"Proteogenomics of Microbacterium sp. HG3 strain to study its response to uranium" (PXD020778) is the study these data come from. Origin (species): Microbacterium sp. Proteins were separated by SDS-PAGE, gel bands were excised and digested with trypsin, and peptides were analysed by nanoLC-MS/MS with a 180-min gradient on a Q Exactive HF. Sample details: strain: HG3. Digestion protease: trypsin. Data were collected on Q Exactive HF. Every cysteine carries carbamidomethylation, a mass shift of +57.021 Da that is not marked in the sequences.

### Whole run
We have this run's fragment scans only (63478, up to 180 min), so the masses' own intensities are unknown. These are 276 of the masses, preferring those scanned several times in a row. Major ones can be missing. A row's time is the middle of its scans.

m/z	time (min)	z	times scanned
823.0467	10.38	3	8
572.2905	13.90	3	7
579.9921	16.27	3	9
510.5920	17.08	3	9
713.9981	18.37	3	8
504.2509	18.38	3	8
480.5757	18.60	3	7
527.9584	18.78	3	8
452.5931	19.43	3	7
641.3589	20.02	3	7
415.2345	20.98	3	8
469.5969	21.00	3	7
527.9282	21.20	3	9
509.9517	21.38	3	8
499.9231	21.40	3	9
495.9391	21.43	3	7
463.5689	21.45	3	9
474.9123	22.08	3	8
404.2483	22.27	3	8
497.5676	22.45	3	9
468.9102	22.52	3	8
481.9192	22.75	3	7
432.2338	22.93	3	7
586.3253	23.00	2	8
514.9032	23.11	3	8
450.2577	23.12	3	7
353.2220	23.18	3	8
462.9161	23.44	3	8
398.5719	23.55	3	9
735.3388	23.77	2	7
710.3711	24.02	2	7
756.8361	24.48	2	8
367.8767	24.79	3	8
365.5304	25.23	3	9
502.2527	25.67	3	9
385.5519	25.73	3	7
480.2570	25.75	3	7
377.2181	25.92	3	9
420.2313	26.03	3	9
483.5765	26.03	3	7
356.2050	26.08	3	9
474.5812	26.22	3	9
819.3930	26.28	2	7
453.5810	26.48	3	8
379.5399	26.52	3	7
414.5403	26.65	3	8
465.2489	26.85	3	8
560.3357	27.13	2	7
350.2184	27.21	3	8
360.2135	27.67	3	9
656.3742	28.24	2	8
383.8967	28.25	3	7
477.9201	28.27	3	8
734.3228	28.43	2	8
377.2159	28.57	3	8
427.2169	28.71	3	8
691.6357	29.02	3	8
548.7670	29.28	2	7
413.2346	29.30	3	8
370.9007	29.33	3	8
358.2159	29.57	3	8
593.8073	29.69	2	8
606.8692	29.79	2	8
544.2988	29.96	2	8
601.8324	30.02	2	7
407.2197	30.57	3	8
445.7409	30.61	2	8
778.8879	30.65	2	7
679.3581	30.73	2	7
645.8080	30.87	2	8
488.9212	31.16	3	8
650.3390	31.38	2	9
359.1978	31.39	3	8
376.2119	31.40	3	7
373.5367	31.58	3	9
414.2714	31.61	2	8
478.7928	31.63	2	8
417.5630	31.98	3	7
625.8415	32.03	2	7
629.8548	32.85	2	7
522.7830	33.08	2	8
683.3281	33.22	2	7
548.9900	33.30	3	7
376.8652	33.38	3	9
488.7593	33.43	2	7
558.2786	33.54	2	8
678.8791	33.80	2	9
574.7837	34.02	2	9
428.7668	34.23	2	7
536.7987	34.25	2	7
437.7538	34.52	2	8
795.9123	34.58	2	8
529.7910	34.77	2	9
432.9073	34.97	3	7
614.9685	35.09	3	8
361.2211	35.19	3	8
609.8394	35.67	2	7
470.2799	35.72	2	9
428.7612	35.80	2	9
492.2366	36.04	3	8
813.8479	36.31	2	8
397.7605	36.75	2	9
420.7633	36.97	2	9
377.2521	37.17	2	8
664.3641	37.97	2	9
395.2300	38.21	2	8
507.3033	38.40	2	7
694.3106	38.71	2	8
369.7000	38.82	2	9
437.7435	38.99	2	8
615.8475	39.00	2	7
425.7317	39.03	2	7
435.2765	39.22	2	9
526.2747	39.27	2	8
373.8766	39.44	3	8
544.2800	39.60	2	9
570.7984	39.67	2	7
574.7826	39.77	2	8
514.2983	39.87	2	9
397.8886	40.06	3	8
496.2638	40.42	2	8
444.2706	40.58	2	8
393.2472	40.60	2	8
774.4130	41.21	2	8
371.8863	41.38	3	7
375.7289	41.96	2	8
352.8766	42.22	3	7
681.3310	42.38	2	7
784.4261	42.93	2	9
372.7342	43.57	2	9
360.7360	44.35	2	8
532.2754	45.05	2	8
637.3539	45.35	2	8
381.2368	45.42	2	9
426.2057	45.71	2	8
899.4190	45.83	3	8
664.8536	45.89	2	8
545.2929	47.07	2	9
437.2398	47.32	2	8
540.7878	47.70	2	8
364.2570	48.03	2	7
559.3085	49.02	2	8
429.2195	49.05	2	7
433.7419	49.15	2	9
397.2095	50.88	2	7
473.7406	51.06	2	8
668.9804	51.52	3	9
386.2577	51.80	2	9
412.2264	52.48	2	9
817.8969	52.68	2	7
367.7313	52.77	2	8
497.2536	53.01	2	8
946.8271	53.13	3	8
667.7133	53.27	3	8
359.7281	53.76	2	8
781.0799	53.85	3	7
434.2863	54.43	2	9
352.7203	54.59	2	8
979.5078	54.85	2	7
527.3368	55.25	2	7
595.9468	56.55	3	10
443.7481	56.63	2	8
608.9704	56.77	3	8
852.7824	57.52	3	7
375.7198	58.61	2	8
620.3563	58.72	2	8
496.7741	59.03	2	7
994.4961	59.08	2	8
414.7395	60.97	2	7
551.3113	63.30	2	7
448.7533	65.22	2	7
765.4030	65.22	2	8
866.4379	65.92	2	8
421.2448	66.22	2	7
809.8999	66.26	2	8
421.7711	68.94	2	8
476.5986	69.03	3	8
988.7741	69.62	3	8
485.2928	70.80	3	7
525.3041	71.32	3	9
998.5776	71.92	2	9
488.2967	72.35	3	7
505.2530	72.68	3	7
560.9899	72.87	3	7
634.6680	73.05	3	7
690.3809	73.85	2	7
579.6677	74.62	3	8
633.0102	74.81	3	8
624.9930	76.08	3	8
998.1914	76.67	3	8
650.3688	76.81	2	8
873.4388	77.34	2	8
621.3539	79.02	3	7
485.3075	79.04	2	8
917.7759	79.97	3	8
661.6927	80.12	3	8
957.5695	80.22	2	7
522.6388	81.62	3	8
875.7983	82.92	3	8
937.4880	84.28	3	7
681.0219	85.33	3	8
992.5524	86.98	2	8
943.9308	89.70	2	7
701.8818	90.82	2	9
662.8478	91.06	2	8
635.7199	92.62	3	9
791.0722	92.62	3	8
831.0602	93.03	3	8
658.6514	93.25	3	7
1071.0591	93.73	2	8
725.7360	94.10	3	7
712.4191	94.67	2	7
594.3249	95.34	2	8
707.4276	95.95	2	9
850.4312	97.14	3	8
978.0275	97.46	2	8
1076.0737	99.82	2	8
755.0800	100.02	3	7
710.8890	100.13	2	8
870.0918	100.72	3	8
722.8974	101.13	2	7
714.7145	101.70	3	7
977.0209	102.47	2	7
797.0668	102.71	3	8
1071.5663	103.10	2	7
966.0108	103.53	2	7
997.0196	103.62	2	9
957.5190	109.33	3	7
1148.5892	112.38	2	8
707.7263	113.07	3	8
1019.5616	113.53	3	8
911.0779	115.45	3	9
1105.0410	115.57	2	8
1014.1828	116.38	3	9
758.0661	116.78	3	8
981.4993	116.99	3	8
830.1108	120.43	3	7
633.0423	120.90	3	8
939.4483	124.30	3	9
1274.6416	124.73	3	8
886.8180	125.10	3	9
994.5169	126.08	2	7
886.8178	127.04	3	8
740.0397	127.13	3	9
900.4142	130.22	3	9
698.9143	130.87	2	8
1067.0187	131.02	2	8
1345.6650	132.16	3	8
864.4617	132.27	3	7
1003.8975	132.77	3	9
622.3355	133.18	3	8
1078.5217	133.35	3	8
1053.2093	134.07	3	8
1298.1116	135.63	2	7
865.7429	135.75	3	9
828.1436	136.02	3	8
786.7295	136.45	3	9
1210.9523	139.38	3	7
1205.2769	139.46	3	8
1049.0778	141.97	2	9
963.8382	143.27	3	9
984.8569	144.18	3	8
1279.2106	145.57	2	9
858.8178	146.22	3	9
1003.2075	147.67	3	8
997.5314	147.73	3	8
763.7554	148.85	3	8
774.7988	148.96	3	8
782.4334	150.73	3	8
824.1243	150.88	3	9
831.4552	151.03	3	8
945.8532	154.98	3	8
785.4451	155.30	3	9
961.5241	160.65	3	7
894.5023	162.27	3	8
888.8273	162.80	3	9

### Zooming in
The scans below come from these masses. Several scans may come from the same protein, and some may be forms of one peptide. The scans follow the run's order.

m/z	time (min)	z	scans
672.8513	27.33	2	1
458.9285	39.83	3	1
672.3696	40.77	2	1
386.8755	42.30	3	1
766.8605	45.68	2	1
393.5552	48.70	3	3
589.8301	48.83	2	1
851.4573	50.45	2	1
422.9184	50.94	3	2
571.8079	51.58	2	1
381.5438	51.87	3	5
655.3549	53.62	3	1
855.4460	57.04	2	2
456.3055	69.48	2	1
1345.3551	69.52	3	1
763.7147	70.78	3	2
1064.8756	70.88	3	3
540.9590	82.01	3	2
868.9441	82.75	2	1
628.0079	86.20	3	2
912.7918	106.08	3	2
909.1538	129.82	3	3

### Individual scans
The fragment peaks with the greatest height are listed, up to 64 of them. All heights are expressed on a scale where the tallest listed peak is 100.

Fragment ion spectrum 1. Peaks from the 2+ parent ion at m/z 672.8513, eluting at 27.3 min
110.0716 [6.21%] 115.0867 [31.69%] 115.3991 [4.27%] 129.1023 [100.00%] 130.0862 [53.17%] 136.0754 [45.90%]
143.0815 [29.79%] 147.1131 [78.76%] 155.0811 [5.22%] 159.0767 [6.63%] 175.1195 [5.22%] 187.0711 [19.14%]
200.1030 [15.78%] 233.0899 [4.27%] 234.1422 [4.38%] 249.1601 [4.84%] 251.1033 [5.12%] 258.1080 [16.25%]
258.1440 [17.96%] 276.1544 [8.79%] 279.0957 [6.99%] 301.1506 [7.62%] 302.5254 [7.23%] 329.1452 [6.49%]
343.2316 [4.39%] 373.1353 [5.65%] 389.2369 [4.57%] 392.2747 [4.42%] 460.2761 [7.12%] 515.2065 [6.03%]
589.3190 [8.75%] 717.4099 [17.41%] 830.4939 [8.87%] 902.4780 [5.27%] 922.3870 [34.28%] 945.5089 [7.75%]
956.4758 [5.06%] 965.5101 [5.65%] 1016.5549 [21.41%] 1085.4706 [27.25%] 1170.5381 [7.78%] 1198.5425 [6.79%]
What each peak is: 147.1131 y1 +K, 276.1544 y2 +E, 389.2369 y3 +I, 460.2761 y4 +A, 589.3190 y5 +E, 717.4099 y6 +K, 830.4939 y7 +I, 945.5089 y8 +D, 1016.5549 y9 +A, 143.0815 b2 +AA, 200.1030 b3 +G, 329.1452 b4 +E, 515.2065 b6 +AD, 956.4758 b10, 129.1023 y1-H2O, 130.0862 y1-NH3, 258.1440 y2-H2O, 115.0867 a2, 301.1506 a4, 159.0767 internal-GE-CO, 187.0711 internal-GE, 258.1080 internal-AGE, 373.1353 internal-GEAD
Putative peptide: AAGEADIKEAIEK (confidence 0.70); AAGEADLKEAIEK (confidence 0.30)
Source protein: DUF1801 domain-containing protein (NMQ05_00085, A0ACD4B5N1, Microbacterium maritypicum)

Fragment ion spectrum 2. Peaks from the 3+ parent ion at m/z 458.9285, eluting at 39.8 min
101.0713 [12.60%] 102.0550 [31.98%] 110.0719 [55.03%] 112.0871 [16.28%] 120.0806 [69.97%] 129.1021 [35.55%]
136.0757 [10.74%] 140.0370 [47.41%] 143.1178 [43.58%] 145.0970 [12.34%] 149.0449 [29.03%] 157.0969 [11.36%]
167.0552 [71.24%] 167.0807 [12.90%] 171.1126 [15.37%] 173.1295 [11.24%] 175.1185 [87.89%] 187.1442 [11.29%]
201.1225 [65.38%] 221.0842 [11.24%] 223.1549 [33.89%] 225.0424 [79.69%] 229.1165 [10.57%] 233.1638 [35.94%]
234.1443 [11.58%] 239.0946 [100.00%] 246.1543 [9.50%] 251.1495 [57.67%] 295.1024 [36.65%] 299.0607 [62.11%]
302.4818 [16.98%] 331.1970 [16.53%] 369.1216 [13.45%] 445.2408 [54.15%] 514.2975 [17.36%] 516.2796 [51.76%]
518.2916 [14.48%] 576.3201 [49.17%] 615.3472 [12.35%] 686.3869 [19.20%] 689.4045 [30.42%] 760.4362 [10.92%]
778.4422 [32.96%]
What each peak is: 234.1443 y2 +SK, 331.1970 y3 +P, 445.2408 y5 +GG, 516.2796 y6 +A, 615.3472 y7 +V, 686.3869 y8 +A, 514.2975 y11²⁺ +EVI, 251.1495 b2 +HI, 576.3201 b5 +PEV, 689.4045 b6 +I, 760.4362 b7 +A, 129.1021 y1-H2O, 157.0969 y3-H2O²⁺, 223.1549 a2, 102.0550 imm E, 110.0719 imm H
Putative peptide: HIPEVIAVAGGPSK (confidence 0.99)

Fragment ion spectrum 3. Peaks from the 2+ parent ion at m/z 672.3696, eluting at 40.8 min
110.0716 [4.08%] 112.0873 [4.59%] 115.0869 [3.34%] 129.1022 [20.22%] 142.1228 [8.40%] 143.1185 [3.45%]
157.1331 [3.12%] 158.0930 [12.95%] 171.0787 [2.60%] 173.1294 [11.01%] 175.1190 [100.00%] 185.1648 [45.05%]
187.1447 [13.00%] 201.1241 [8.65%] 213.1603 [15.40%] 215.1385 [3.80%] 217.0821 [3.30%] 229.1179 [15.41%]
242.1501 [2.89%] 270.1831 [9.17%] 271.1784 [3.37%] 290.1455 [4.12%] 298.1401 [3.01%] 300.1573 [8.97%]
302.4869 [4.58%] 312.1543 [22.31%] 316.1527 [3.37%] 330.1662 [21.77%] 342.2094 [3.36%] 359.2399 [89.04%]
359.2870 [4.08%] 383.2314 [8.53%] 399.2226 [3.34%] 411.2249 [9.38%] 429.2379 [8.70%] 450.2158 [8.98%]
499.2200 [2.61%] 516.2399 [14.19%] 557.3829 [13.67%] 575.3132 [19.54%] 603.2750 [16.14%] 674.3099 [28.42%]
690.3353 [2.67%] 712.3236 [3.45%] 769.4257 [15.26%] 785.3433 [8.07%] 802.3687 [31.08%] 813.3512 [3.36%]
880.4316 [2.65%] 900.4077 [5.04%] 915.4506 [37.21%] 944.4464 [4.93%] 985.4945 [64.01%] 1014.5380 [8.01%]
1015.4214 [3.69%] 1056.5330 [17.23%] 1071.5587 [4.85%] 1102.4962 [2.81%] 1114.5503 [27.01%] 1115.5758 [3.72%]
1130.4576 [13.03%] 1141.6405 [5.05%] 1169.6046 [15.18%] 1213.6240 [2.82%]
What each peak is: 175.1190 y1 +R, 359.2399 y3 +AL, 575.3132 y5 +TD, 690.3353 y6 +D, 213.1603 b2 +LV, 270.1831 b3 +G, 769.4257 b7, 985.4945 b9 +TD, 1056.5330 b10 +A, 1169.6046 b11 +L, 158.0930 y1-NH3, 271.1784 y2-NH3, 342.2094 y3-NH3, 944.4464 y8-NH3, 1114.5503 y10-NH3, 1213.6240 y11-NH3, 185.1648 a2, 201.1241 internal-LD-CO, 217.0821 internal-DT, 229.1179 internal-LD, 300.1573 internal-DAL, 112.0873 imm R-NH3
Putative peptide: LVGLDRDTDALR (confidence 0.99)
Source protein: 16S rRNA (Cytosine(1402)-N(4))-methyltransferase RsmH (rsmH, A0ACD4BA88, Microbacterium maritypicum)
Probable second peptide in the scan: LTDDSTFDGMSR (2+), giving 215.1385 b2, 330.1662 b3, 450.2158 y4, 813.3512 y7, 1015.4214 y9

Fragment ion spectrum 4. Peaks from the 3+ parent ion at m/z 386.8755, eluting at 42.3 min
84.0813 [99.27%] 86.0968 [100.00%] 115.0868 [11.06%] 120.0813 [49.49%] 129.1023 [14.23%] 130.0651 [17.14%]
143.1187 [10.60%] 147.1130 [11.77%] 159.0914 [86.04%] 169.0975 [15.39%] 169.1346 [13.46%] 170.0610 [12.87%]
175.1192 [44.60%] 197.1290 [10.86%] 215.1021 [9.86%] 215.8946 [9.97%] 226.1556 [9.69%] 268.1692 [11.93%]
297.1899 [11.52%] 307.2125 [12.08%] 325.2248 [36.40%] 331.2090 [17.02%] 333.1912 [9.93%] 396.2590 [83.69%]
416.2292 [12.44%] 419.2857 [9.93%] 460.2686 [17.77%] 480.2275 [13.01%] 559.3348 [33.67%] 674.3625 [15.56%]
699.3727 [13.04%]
What each peak is: 147.1130 y1 +K, 333.1912 y2 +W, 480.2275 y3 +M[Oxidation], 226.1556 b2 +KP, 325.2248 b3 +V, 396.2590 b4 +A, 129.1023 y1-H2O, 416.2292 y3-CH4SO, 307.2125 b3-H2O, 84.0813 imm K-NH3, 159.0914 imm W
Putative peptide: KPVAPWM[Oxidation]WK (confidence 0.99)
Source protein: Cytochrome ubiquinol oxidase subunit I (cydA, A0A4Y4B8E0, Microbacterium maritypicum)

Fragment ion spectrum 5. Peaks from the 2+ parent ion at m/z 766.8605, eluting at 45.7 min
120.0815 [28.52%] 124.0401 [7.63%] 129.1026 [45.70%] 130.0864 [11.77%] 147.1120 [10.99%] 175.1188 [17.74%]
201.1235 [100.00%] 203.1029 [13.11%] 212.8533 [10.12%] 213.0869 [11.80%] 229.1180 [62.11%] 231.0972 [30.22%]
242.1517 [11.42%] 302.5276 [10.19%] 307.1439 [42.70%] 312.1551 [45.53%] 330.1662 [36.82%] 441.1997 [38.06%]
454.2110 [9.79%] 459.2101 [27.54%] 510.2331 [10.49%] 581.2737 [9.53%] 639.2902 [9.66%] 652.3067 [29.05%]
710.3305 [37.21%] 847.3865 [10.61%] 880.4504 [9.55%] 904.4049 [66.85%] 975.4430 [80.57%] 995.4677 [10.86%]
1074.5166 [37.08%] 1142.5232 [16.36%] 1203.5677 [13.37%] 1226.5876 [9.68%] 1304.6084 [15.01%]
What each peak is: 147.1120 y1 +K, 307.1439 y2 +C, 454.2110 y3 +F, 639.2902 y5 +NA, 710.3305 y6 +A, 847.3865 y7 +H, 904.4049 y8 +G, 975.4430 y9 +A, 1074.5166 y10 +V, 1203.5677 y11 +E, 1304.6084 y12 +T, 229.1180 b2 +DL, 330.1662 b3 +T, 459.2101 b4 +E, 1226.5876 b12, 129.1026 y1-H2O, 130.0864 y1-NH3, 312.1551 b3-H2O, 441.1997 b4-H2O, 201.1235 a2, 203.1029 internal-TE-CO, 213.0869 internal-TE-H2O, 231.0972 internal-TE, 120.0815 imm F
Putative peptide: DLTEVAGHANAFCK (confidence 0.99)

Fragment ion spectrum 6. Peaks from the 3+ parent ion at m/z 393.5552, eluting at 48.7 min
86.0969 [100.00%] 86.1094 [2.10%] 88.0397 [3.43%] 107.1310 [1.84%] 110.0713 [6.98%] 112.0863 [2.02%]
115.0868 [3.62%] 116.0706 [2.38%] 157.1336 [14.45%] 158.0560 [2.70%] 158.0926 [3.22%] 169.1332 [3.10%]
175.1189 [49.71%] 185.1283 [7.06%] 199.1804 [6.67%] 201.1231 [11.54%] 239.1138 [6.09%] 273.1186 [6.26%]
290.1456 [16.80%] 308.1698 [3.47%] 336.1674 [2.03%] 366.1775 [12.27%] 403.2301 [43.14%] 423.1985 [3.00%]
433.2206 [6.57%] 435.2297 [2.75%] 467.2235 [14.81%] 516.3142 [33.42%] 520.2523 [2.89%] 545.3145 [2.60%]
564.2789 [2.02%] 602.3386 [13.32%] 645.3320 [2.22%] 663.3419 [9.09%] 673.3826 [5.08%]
What each peak is: 175.1189 y1 +R, 290.1456 y2 +D, 403.2301 y3 +L, 516.3142 y4 +L, 366.1775 b3 +DIH, 467.2235 b4 +T, 564.2789 b5 +P, 663.3419 b6 +V, 158.0926 y1-NH3, 273.1186 y2-NH3, 645.3320 b6-H2O, 88.0397 a1, 201.1231 a2, 239.1138 internal-HT, 336.1674 internal-HTP, 86.0969 imm L/I, 110.0713 imm H, 112.0863 imm R-NH3
Putative peptide: DIHTPVLLDR (confidence 0.99)
Source protein: 16S rRNA (Cytosine(1402)-N(4))-methyltransferase RsmH (rsmH, A0ACD4BA88, Microbacterium maritypicum)

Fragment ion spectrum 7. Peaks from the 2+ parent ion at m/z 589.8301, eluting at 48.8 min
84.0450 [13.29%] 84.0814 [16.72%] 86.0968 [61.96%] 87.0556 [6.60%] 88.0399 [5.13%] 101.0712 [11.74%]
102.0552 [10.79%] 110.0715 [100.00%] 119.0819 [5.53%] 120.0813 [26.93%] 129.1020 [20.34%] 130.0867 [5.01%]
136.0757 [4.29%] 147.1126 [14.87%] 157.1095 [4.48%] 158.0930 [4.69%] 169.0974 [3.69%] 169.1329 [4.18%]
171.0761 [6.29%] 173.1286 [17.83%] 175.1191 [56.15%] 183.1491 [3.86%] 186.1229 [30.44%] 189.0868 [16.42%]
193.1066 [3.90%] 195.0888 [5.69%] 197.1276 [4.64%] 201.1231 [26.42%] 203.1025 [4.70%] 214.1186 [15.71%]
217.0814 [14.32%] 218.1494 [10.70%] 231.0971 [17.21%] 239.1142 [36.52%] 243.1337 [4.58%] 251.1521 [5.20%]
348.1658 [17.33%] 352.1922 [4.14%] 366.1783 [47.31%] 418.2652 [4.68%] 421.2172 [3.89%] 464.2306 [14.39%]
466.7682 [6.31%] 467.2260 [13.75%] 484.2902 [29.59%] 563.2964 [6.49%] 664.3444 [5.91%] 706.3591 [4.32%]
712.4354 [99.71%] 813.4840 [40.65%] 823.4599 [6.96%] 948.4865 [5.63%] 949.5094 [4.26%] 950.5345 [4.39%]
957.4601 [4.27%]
The same neutral mass as scan 6, in a different charge state and at about the same time. Shared peaks include scan 6's b3, b4 and y1.
What each peak is: 175.1191 y1 +R, 712.4354 y6, 813.4840 y7 +T, 950.5345 y8 +H, 366.1783 b3 +DIH, 467.2260 b4 +T, 157.1095 y1-H2O, 158.0930 y1-NH3, 466.7682 y8-H2O²⁺, 348.1658 b3-H2O, 88.0399 a1, 201.1231 a2, 169.1329 internal-PV-CO, 197.1276 internal-PV, 239.1142 internal-HT, 251.1521 internal-IH, 86.0968 imm L/I, 110.0715 imm H
Putative peptide: DIHTPVLLDR (confidence 0.90)
Source protein: 16S rRNA (Cytosine(1402)-N(4))-methyltransferase RsmH (rsmH, A0ACD4BA88, Microbacterium maritypicum)

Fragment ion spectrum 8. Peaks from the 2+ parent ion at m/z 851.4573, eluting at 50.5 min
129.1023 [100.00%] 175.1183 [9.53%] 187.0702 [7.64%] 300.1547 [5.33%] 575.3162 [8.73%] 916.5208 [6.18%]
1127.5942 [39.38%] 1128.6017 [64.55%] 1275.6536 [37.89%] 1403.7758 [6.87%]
What each peak is: 175.1183 y1 +R, 1127.5942 y9, 187.0702 b2 +DA, 300.1547 b3 +I, 575.3162 b5 +KF
Putative peptide: DAIKFPDFIHSQKR (confidence 0.90)

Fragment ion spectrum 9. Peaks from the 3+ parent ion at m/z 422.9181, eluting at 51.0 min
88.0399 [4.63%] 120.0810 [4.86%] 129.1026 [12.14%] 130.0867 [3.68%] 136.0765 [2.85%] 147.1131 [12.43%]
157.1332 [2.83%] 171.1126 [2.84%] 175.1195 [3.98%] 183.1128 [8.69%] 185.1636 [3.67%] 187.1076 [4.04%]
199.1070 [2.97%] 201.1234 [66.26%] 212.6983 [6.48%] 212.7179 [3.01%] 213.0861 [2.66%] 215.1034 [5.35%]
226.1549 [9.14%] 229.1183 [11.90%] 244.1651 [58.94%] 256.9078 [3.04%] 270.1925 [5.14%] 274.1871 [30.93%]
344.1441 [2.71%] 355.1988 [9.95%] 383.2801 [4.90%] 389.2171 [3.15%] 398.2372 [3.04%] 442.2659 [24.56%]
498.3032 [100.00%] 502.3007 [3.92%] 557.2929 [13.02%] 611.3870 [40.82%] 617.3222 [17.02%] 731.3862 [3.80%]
What each peak is: 147.1131 y1 +K, 244.1651 y2 +P, 442.2659 y4 +PT, 557.2929 y5 +D, 270.1925 b2 +RL, 383.2801 b3 +I, 498.3032 b4 +D, 611.3870 b5 +I, 129.1026 y1-H2O, 130.0867 y1-NH3, 226.1549 y2-H2O, 171.1126 internal-PT-CO, 187.1076 internal-VD-CO, 199.1070 internal-PT, 201.1234 internal-ID-CO, 213.0861 internal-DP, 215.1034 internal-VD, 229.1183 internal-ID, 88.0399 imm D
Putative peptide: RLIDIVDPTPK (confidence 0.99)
Source protein: 30S ribosomal protein S10 (rpsJ, A0ACD4B4C1, Microbacterium maritypicum)

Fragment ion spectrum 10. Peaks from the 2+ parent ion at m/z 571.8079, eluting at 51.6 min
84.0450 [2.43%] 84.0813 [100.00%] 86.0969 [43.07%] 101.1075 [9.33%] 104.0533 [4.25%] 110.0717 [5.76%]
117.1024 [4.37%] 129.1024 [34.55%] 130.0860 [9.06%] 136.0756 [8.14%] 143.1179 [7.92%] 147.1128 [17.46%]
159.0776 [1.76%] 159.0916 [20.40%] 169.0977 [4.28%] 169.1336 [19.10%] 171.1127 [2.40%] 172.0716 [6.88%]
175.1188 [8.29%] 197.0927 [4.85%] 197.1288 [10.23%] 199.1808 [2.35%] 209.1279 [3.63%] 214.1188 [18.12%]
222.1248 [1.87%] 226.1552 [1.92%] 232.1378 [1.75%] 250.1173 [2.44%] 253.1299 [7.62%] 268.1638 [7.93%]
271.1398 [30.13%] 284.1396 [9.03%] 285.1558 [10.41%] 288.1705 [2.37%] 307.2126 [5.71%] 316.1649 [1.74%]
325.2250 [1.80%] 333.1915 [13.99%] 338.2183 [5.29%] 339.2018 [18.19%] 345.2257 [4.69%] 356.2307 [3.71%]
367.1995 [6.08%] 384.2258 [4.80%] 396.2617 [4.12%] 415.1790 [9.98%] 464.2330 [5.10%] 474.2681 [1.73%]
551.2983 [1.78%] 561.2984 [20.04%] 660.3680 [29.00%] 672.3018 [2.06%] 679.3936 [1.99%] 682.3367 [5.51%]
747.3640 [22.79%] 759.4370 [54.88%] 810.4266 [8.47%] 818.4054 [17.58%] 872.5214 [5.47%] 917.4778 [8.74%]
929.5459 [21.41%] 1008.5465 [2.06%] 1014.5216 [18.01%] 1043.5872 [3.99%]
Relative to scan 4, the neutral mass is about 16.00 Da lighter. Shared peaks include scan 4's b2, b3, b4, y1 and y2. Shifted by that mass: scan 4's y3 to 464.2330.
What each peak is: 147.1128 y1 +K, 333.1915 y2 +W, 464.2330 y3 +M, 747.3640 y5 +PW, 818.4054 y6 +A, 917.4778 y7 +V, 1014.5216 y8 +P, 226.1552 b2 +KP, 325.2250 b3 +V, 396.2617 b4 +A, 679.3936 b6 +PW, 810.4266 b7 +M, 129.1024 y1-H2O, 130.0860 y1-NH3, 316.1649 y2-NH3, 209.1279 b2-NH3, 307.2126 b3-H2O, 101.1075 a1, 268.1638 internal-PVA, 415.1790 internal-PWM, 551.2983 internal-PVAPW, 682.3367 internal-PVAPWM, 84.0813 imm K-NH3, 104.0533 imm M, 159.0916 imm W
Putative peptide: KPVAPWMWK (confidence 0.90)
Source protein: Cytochrome ubiquinol oxidase subunit I (cydA, A0A4Y4B8E0, Microbacterium maritypicum)
Probable second peptide in the scan: VNGIVVSELGR (2+), giving 175.1188 y1, 214.1188 b2, 271.1398 b3, 345.2257 y3, 384.2258 b4, 474.2681 y4, 561.2984 y5, 660.3680 y6, 759.4370 y7, 872.5214 y8, 929.5459 y9, 1043.5872 y10

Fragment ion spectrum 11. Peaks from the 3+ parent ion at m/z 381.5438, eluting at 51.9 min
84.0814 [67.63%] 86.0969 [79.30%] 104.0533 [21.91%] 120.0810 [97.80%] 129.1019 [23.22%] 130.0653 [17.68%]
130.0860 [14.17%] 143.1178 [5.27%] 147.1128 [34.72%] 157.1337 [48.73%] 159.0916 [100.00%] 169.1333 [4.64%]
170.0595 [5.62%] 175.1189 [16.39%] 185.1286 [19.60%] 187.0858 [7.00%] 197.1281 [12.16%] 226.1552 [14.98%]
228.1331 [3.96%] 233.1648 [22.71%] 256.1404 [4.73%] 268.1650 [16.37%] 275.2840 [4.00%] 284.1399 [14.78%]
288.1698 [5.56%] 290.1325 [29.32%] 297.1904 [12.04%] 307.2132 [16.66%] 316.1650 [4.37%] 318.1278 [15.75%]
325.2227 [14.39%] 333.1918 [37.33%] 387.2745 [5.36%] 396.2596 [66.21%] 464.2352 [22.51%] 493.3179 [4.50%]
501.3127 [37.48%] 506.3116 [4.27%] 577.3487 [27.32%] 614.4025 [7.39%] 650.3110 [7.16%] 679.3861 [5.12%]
Same neutral mass as scan 10, in a different charge state and at about the same time. The peaks in common include scan 10's b2, b3, b4, b6, y1, y2 and y3.
What each peak is: 147.1128 y1 +K, 333.1918 y2 +W, 464.2352 y3 +M, 650.3110 y4 +W, 226.1552 b2 +KP, 325.2227 b3 +V, 396.2596 b4 +A, 493.3179 b5 +P, 679.3861 b6 +W, 129.1019 y1-H2O, 130.0860 y1-NH3, 316.1650 y2-NH3, 307.2132 b3-H2O, 268.1650 internal-PVA, 84.0814 imm K-NH3, 104.0533 imm M, 159.0916 imm W
Putative peptide: KPVAPWMWK (confidence 0.99)
Source protein: Cytochrome ubiquinol oxidase subunit I (cydA, A0A4Y4B8E0, Microbacterium maritypicum)

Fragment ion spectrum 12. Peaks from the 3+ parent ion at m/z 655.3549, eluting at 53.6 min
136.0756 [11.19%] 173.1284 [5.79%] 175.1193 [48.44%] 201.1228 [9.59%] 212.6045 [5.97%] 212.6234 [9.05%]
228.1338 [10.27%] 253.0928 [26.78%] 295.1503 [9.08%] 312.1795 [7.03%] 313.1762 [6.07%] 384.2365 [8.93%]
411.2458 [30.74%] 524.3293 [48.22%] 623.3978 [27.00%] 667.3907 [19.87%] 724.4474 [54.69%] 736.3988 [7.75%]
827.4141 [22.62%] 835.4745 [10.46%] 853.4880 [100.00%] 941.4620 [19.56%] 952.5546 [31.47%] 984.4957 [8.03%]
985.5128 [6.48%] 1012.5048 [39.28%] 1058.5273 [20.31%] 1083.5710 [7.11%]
What each peak is: 175.1193 y1 +R, 312.1795 y2 +H, 411.2458 y3 +V, 524.3293 y4 +L, 623.3978 y5 +V, 724.4474 y6 +T, 853.4880 y7 +E, 952.5546 y8 +V, 228.1338 b2 +VQ, 384.2365 b3 +R, 667.3907 b6 +PSV, 827.4141 b7 +C, 941.4620 b8 +N, 1012.5048 b9 +A, 295.1503 y2-NH3, 835.4745 y7-H2O, 173.1284 internal-TV-CO, 201.1228 internal-TV
Putative peptide: VQRPSVCNAVETVLVHR (confidence 0.99)
Source protein: Glutamate-5-semialdehyde dehydrogenase (NMQ05_07690, A0ACD4BA54, Microbacterium maritypicum)

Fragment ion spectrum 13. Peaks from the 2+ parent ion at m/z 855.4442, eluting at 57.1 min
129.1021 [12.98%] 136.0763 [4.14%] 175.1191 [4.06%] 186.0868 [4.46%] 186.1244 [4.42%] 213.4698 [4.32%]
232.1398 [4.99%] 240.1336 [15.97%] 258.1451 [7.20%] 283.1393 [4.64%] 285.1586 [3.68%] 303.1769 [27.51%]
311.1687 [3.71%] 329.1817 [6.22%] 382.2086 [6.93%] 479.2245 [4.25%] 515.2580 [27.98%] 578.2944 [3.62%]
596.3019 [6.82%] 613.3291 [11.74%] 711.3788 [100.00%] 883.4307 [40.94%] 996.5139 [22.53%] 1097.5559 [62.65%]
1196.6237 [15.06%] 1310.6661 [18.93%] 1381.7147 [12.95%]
What each peak is: 175.1191 y1 +R, 232.1398 y2 +G, 303.1769 y3 +A, 515.2580 y5 +PD, 711.3788 y7 +PV, 883.4307 y9 +GD, 996.5139 y10 +L, 1097.5559 y11 +T, 1196.6237 y12 +V, 1310.6661 y13 +N, 1381.7147 y14 +A, 258.1451 b3 +GTV, 329.1817 b4 +A, 613.3291 b7 +ANV, 240.1336 b3-H2O, 311.1687 b4-H2O, 382.2086 b5-H2O, 596.3019 b7-NH3, 186.0868 internal-AN
Putative peptide: GTVAANVTLGDPVPDAGR (confidence 0.99)

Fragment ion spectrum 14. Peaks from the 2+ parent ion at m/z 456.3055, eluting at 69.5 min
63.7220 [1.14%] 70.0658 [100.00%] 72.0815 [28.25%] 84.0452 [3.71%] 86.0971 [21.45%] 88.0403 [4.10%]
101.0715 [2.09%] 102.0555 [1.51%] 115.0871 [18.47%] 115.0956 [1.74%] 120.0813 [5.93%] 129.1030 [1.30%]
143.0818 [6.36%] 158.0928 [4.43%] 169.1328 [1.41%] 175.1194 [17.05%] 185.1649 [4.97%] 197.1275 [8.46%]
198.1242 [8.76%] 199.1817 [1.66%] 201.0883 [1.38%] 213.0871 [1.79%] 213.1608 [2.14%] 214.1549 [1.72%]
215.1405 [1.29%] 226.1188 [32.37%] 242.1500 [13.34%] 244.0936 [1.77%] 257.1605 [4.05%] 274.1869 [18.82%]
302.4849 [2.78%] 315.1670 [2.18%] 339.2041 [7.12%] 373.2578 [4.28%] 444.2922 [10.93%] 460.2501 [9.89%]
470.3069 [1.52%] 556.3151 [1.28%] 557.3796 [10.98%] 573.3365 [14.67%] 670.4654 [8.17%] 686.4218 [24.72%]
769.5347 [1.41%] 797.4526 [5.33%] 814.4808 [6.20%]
What each peak is: 175.1194 y1 +R, 444.2922 y4 +GVL, 557.3796 y5 +L, 670.4654 y6 +L, 769.5347 y7 +V, 143.0818 b2 +AA, 242.1500 b3 +V, 158.0928 y1-NH3, 115.0871 a2, 214.1549 a3, 72.0815 imm V, 86.0971 imm L/I
Putative peptide: AAVLLGVLR (confidence 0.98)

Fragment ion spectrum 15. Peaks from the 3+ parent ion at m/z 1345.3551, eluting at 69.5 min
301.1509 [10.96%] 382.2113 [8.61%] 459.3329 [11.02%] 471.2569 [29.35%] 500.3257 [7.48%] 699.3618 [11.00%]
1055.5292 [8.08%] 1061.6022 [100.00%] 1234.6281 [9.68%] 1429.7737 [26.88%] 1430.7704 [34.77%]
What each peak is: 459.3329 y4, 1061.6022 y9, 1429.7737 y13, 471.2569 b5, 699.3618 b7 +LD, 1055.5292 b11, 382.2113 b4-H2O, 301.1509 internal-TQA, 1430.7704 y13 isotope
Putative peptide: AVTQALDEAGVTADQVTHINAHATSTPVGDPNEYVALKK via the M+2 peak (confidence 0.45); AVTQALEEAGVSADQVTHINAHATSTPVGDPNEYVALKK via the M+2 peak (confidence 0.10)

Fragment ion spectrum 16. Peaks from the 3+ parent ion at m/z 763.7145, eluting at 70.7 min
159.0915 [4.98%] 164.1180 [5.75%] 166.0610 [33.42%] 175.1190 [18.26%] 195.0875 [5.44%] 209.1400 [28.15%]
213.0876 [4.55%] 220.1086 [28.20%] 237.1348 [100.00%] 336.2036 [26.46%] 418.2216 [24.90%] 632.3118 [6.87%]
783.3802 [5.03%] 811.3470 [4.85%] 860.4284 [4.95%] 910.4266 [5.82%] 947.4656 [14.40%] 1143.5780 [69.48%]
What each peak is: 175.1190 y1 +R, 418.2216 y3 +GW, 632.3118 y5 +VD, 860.4284 y7 +ID, 947.4656 y8 +S, 1143.5780 y10 +PV, 783.3802 y14²⁺, 237.1348 b2 +VH, 336.2036 b3 +V, 209.1400 a2, 195.0875 internal-GH, 159.0915 imm W
Putative peptide: VHVTATDLDGHPVSIDVDGWR (confidence 0.90)

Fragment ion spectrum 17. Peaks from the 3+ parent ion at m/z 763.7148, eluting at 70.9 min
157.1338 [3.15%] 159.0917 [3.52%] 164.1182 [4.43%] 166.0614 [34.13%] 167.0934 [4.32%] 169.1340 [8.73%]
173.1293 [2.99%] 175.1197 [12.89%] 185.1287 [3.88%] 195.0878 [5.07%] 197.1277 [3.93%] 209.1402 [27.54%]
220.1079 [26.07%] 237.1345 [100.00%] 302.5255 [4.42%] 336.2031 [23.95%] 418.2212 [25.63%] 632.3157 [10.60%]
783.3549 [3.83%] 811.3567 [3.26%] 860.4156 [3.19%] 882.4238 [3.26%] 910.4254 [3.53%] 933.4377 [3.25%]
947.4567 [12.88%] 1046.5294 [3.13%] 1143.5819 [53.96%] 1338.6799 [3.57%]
Same precursor as scan 16 and at about the same time. Recurring here: that scan's b2, b3, y1, y3, y5, y8 and y10.
What each peak is: 175.1197 y1 +R, 418.2212 y3 +GW, 632.3157 y5 +VD, 947.4567 y8 +SID, 1046.5294 y9 +V, 1143.5819 y10 +P, 237.1345 b2 +VH, 336.2031 b3 +V, 882.4238 y16-H2O²⁺, 209.1402 a2, 167.0934 internal-GH-CO, 169.1340 internal-PV-CO, 195.0878 internal-GH, 197.1277 internal-PV, 159.0917 imm W
Putative peptide: VHVTATDLDGHPVSIDVDGWR (confidence 0.90)

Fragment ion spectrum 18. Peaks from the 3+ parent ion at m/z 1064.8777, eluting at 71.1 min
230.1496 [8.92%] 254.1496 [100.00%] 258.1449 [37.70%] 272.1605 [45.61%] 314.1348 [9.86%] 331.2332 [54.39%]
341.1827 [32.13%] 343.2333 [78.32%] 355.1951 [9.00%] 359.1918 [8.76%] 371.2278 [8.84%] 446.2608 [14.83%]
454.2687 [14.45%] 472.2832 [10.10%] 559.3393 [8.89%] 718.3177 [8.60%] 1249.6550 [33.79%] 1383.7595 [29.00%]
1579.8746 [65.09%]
What each peak is: 331.2332 y3 +LAK, 446.2608 y4 +D, 559.3393 y5 +L, 1383.7595 y13, 1579.8746 y15 +PV, 272.1605 b3 +ITG, 371.2278 b4 +V, 254.1496 b3-H2O, 454.2687 b5-H2O, 343.2333 a4, 258.1449 internal-TGV, 359.1918 internal-TGVT
Putative peptide: ITGVTTEEYYEGAAQPVSPRPSNSVLDLAK (confidence 0.90)

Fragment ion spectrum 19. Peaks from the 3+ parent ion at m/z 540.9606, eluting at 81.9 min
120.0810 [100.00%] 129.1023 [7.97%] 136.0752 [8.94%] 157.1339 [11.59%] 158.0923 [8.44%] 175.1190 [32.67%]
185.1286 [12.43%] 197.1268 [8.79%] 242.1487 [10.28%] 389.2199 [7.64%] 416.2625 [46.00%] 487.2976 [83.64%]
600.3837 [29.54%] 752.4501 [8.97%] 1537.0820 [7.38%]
What each peak is: 175.1190 y1 +R, 416.2625 y4 +AAV, 487.2976 y5 +A, 600.3837 y6 +L, 242.1487 b2 +QI, 389.2199 b3 +F, 158.0923 y1-NH3, 157.1339 internal-LA-CO, 185.1286 internal-LA, 120.0810 imm F
Putative peptide: QIFLDSESTLAAAVR (confidence 0.90)
Source protein: TetR/AcrR family transcriptional regulator (PWF71_01855, A0AAJ5VBY1, Microbacterium maritypicum)

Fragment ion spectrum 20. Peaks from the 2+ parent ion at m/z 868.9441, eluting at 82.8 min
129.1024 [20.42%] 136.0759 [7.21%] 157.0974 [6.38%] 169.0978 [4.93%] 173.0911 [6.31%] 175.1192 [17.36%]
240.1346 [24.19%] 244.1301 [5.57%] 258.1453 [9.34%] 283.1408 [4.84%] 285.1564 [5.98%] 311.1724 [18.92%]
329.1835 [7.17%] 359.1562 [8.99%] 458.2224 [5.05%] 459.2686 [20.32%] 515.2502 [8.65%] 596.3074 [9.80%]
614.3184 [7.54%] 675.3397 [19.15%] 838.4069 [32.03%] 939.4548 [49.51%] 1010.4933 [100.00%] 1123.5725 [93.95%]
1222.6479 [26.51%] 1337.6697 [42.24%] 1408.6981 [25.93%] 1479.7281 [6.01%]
What each peak is: 175.1192 y1 +R, 459.2686 y4 +GNL, 675.3397 y6 +SE, 838.4069 y7 +Y, 939.4548 y8 +T, 1010.4933 y9 +A, 1123.5725 y10 +I, 1222.6479 y11 +V, 1337.6697 y12 +D, 1408.6981 y13 +A, 1479.7281 y14 +A, 157.0974 b2 +GV, 258.1453 b3 +T, 329.1835 b4 +A, 515.2502 b6 +AD, 614.3184 b7 +V, 240.1346 b3-H2O, 311.1724 b4-H2O, 596.3074 b7-H2O, 129.1024 a2, 173.0911 internal-TA, 244.1301 internal-TAA, 285.1564 internal-GNL, 359.1562 internal-TAAD, 136.0759 imm Y
Putative peptide: GVTAADVIATYSEGNLR (confidence 0.99)
Source protein: 16S rRNA (Cytosine(1402)-N(4))-methyltransferase RsmH (rsmH, A0ACD4BA88, Microbacterium maritypicum)

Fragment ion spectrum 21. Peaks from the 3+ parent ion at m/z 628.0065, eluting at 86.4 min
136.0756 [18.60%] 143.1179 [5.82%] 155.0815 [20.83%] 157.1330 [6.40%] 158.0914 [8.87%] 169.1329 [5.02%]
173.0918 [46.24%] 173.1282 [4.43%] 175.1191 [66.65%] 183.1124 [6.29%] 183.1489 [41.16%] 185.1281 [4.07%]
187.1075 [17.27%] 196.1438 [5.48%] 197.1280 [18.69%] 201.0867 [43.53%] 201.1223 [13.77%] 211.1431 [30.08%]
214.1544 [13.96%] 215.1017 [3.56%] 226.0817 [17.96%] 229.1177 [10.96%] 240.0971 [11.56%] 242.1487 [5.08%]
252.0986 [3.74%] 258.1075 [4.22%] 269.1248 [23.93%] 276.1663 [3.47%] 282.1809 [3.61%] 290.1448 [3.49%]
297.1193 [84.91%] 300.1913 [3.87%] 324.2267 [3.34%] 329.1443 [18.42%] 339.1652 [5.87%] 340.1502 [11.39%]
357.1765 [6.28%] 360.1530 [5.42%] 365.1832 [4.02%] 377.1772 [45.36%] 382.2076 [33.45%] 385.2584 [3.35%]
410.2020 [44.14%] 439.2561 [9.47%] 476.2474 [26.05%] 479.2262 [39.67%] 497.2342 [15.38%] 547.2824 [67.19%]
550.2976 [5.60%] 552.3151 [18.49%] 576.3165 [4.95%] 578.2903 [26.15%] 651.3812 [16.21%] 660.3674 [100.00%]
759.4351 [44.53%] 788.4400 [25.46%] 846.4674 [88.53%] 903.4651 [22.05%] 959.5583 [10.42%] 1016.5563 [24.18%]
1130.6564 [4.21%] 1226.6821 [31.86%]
What each peak is: 175.1191 y1 +R, 276.1663 y2 +T, 552.3151 y4 +YI, 651.3812 y5 +V, 788.4400 y6 +H, 903.4651 y7 +D, 1016.5563 y8 +L, 1226.6821 y10 +PI, 201.0867 b2 +AE, 329.1443 b3 +Q, 158.0914 y1-NH3, 173.0918 a2, 324.2267 internal-PIL, 357.1765 internal-QLD, 439.2561 internal-PILD, 576.3165 internal-PILDH, 136.0756 imm Y
Putative peptide: AEQLDVPILDHVYITR (confidence 0.99)

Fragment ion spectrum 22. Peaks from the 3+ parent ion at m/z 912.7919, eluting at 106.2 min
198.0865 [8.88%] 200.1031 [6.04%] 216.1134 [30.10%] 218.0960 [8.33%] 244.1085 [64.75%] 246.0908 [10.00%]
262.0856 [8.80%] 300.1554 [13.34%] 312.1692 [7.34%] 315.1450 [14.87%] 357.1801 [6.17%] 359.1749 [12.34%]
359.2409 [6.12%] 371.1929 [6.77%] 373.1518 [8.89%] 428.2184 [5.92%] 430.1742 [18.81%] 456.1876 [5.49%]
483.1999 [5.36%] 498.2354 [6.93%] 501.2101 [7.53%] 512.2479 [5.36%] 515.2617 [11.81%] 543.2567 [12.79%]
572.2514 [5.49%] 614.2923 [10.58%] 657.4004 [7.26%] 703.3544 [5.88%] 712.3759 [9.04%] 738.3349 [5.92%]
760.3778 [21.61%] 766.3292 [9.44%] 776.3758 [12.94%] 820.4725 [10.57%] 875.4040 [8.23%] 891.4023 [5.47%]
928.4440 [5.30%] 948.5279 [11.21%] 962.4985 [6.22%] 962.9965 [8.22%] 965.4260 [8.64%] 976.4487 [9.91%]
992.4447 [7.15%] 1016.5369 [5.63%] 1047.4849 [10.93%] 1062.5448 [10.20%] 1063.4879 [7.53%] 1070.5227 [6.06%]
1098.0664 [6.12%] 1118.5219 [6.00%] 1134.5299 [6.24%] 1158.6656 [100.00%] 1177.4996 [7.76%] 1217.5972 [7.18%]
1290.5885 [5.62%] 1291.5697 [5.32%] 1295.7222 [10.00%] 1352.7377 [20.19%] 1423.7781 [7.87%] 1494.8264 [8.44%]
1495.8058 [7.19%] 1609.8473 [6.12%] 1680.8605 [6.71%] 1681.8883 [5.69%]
What each peak is: 359.2409 y3 +AIR, 657.4004 y6 +ANL, 820.4725 y7 +Y, 948.5279 y8 +Q, 1158.6656 y10 +PI, 1295.7222 y11 +H, 1352.7377 y12 +G, 1423.7781 y13 +A, 1494.8264 y14 +A, 1609.8473 y15 +D, 1680.8605 y16 +A, 962.4985 y18²⁺ +GW, 244.1085 b2 +GW, 315.1450 b3 +A, 430.1742 b4 +D, 543.2567 b5 +L, 614.2923 b6 +A, 216.1134 a2, 515.2617 a5, 200.1031 internal-AQ, 300.1554 internal-ADL, 371.1929 internal-ADLA, 373.1518 internal-WAD, 962.9965 y18²⁺ isotope
Putative peptide: GWADLAAQGWADAAGHPIQYANLAIR (confidence 0.99)
Probable second peptide in the scan: NMITGAAQM[Oxidation]DGAILVVAATDGPM[Oxidation]AQTR (3+), giving 246.0908 b2, 359.1749 b3, 776.3758 y7, 891.4023 y8, 992.4447 y9, 1063.4879 y10, 1134.5299 y11, 1177.4996 b12, 1290.5885 b13

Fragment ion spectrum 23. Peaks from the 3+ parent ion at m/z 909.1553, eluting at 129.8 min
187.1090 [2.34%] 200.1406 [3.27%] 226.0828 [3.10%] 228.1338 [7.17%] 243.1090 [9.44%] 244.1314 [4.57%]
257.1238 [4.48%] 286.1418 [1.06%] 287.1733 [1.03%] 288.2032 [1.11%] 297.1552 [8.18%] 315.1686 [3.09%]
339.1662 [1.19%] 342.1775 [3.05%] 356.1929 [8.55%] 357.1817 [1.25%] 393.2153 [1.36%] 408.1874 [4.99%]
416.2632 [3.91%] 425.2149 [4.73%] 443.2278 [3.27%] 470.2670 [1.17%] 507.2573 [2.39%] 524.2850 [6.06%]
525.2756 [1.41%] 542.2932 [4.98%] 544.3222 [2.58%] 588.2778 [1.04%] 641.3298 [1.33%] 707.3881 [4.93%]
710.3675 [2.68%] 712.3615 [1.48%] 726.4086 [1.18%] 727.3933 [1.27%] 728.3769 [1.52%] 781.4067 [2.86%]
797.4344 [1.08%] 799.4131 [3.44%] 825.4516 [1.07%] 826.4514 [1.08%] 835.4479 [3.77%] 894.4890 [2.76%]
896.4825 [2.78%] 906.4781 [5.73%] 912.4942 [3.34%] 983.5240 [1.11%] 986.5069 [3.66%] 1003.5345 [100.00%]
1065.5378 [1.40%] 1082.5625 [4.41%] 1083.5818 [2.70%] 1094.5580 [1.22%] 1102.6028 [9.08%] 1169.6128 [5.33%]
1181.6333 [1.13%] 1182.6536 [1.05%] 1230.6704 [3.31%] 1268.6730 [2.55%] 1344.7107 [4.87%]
What each peak is: 288.2032 y2 +IR, 416.2632 y4 +GA, 544.3222 y5 +Q, 707.3881 y6 +Y, 835.4479 y7 +Q, 906.4781 y8 +A, 1003.5345 y9 +P, 1102.6028 y10 +V, 1230.6704 y11 +Q, 1344.7107 y12 +N, 187.1090 b2 +SV, 244.1314 b3 +G, 315.1686 b4 +A, 443.2278 b5 +Q, 542.2932 b6 +V, 728.3769 b7 +W, 799.4131 b8 +A, 912.4942 b9 +L, 983.5240 b10 +A, 1169.6128 b12 +EG, 1268.6730 b13 +V, 986.5069 y9-NH3, 1083.5818 y20-H2O²⁺, 297.1552 b4-H2O, 425.2149 b5-H2O, 524.2850 b6-H2O, 525.2756 b6-NH3, 710.3675 b7-H2O, 781.4067 b8-H2O, 894.4890 b9-H2O, 1094.5580 b11-H2O, 287.1733 a4, 200.1406 internal-QV-CO, 228.1338 internal-QV, 243.1090 internal-NQ, 257.1238 internal-GAQ, 286.1418 internal-EGV, 342.1775 internal-NQV, 356.1929 internal-LNQ, 357.1817 internal-AEGV, 588.2778 internal-PAQYQ
Putative peptide: SVGAQVWALAEGVLNQVPAQYQGAIR (confidence 0.99)

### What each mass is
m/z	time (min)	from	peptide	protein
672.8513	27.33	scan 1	AAGEADIKEAIEK (I or L uncertain)	DUF1801 domain-containing protein (A0ACD4B5N1)
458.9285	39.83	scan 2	HIPEVIAVAGGPSK	-
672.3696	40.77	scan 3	LVGLDRDTDALR	rsmH
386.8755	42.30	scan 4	KPVAPWM[Oxidation]WK	cydA
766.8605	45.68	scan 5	DLTEVAGHANAFCK	-
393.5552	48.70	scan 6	DIHTPVLLDR	rsmH
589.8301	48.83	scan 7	DIHTPVLLDR	rsmH
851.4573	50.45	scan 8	DAIKFPDFIHSQKR	-
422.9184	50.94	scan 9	RLIDIVDPTPK	rpsJ
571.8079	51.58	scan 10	KPVAPWMWK	cydA
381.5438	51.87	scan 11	KPVAPWMWK	cydA
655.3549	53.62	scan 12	VQRPSVCNAVETVLVHR	Glutamate-5-semialdehyde dehydrogenase (A0ACD4BA54)
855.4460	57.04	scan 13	GTVAANVTLGDPVPDAGR	-
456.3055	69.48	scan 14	AAVLLGVLR	-
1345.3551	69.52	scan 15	AVTQALDEAGVTADQVTHINAHATSTPVGDPNEYVALKK via the M+2 peak (only a guess)	-
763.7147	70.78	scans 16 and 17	VHVTATDLDGHPVSIDVDGWR	-
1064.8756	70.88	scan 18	ITGVTTEEYYEGAAQPVSPRPSNSVLDLAK	-
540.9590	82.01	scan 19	QIFLDSESTLAAAVR	TetR/AcrR family transcriptional regulator (A0AAJ5VBY1)
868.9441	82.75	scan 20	GVTAADVIATYSEGNLR	rsmH
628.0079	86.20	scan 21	AEQLDVPILDHVYITR	-
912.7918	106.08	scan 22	GWADLAAQGWADAAGHPIQYANLAIR	-
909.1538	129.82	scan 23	SVGAQVWALAEGVLNQVPAQYQGAIR	-

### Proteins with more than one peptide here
- Scans 3, 6, 7 and 20: 3 peptides of 16S rRNA (Cytosine(1402)-N(4))-methyltransferase RsmH (rsmH, A0ACD4BA88, Microbacterium maritypicum). These scans cover residues 5-14, 53-64 and 132-148 of its 312 residues.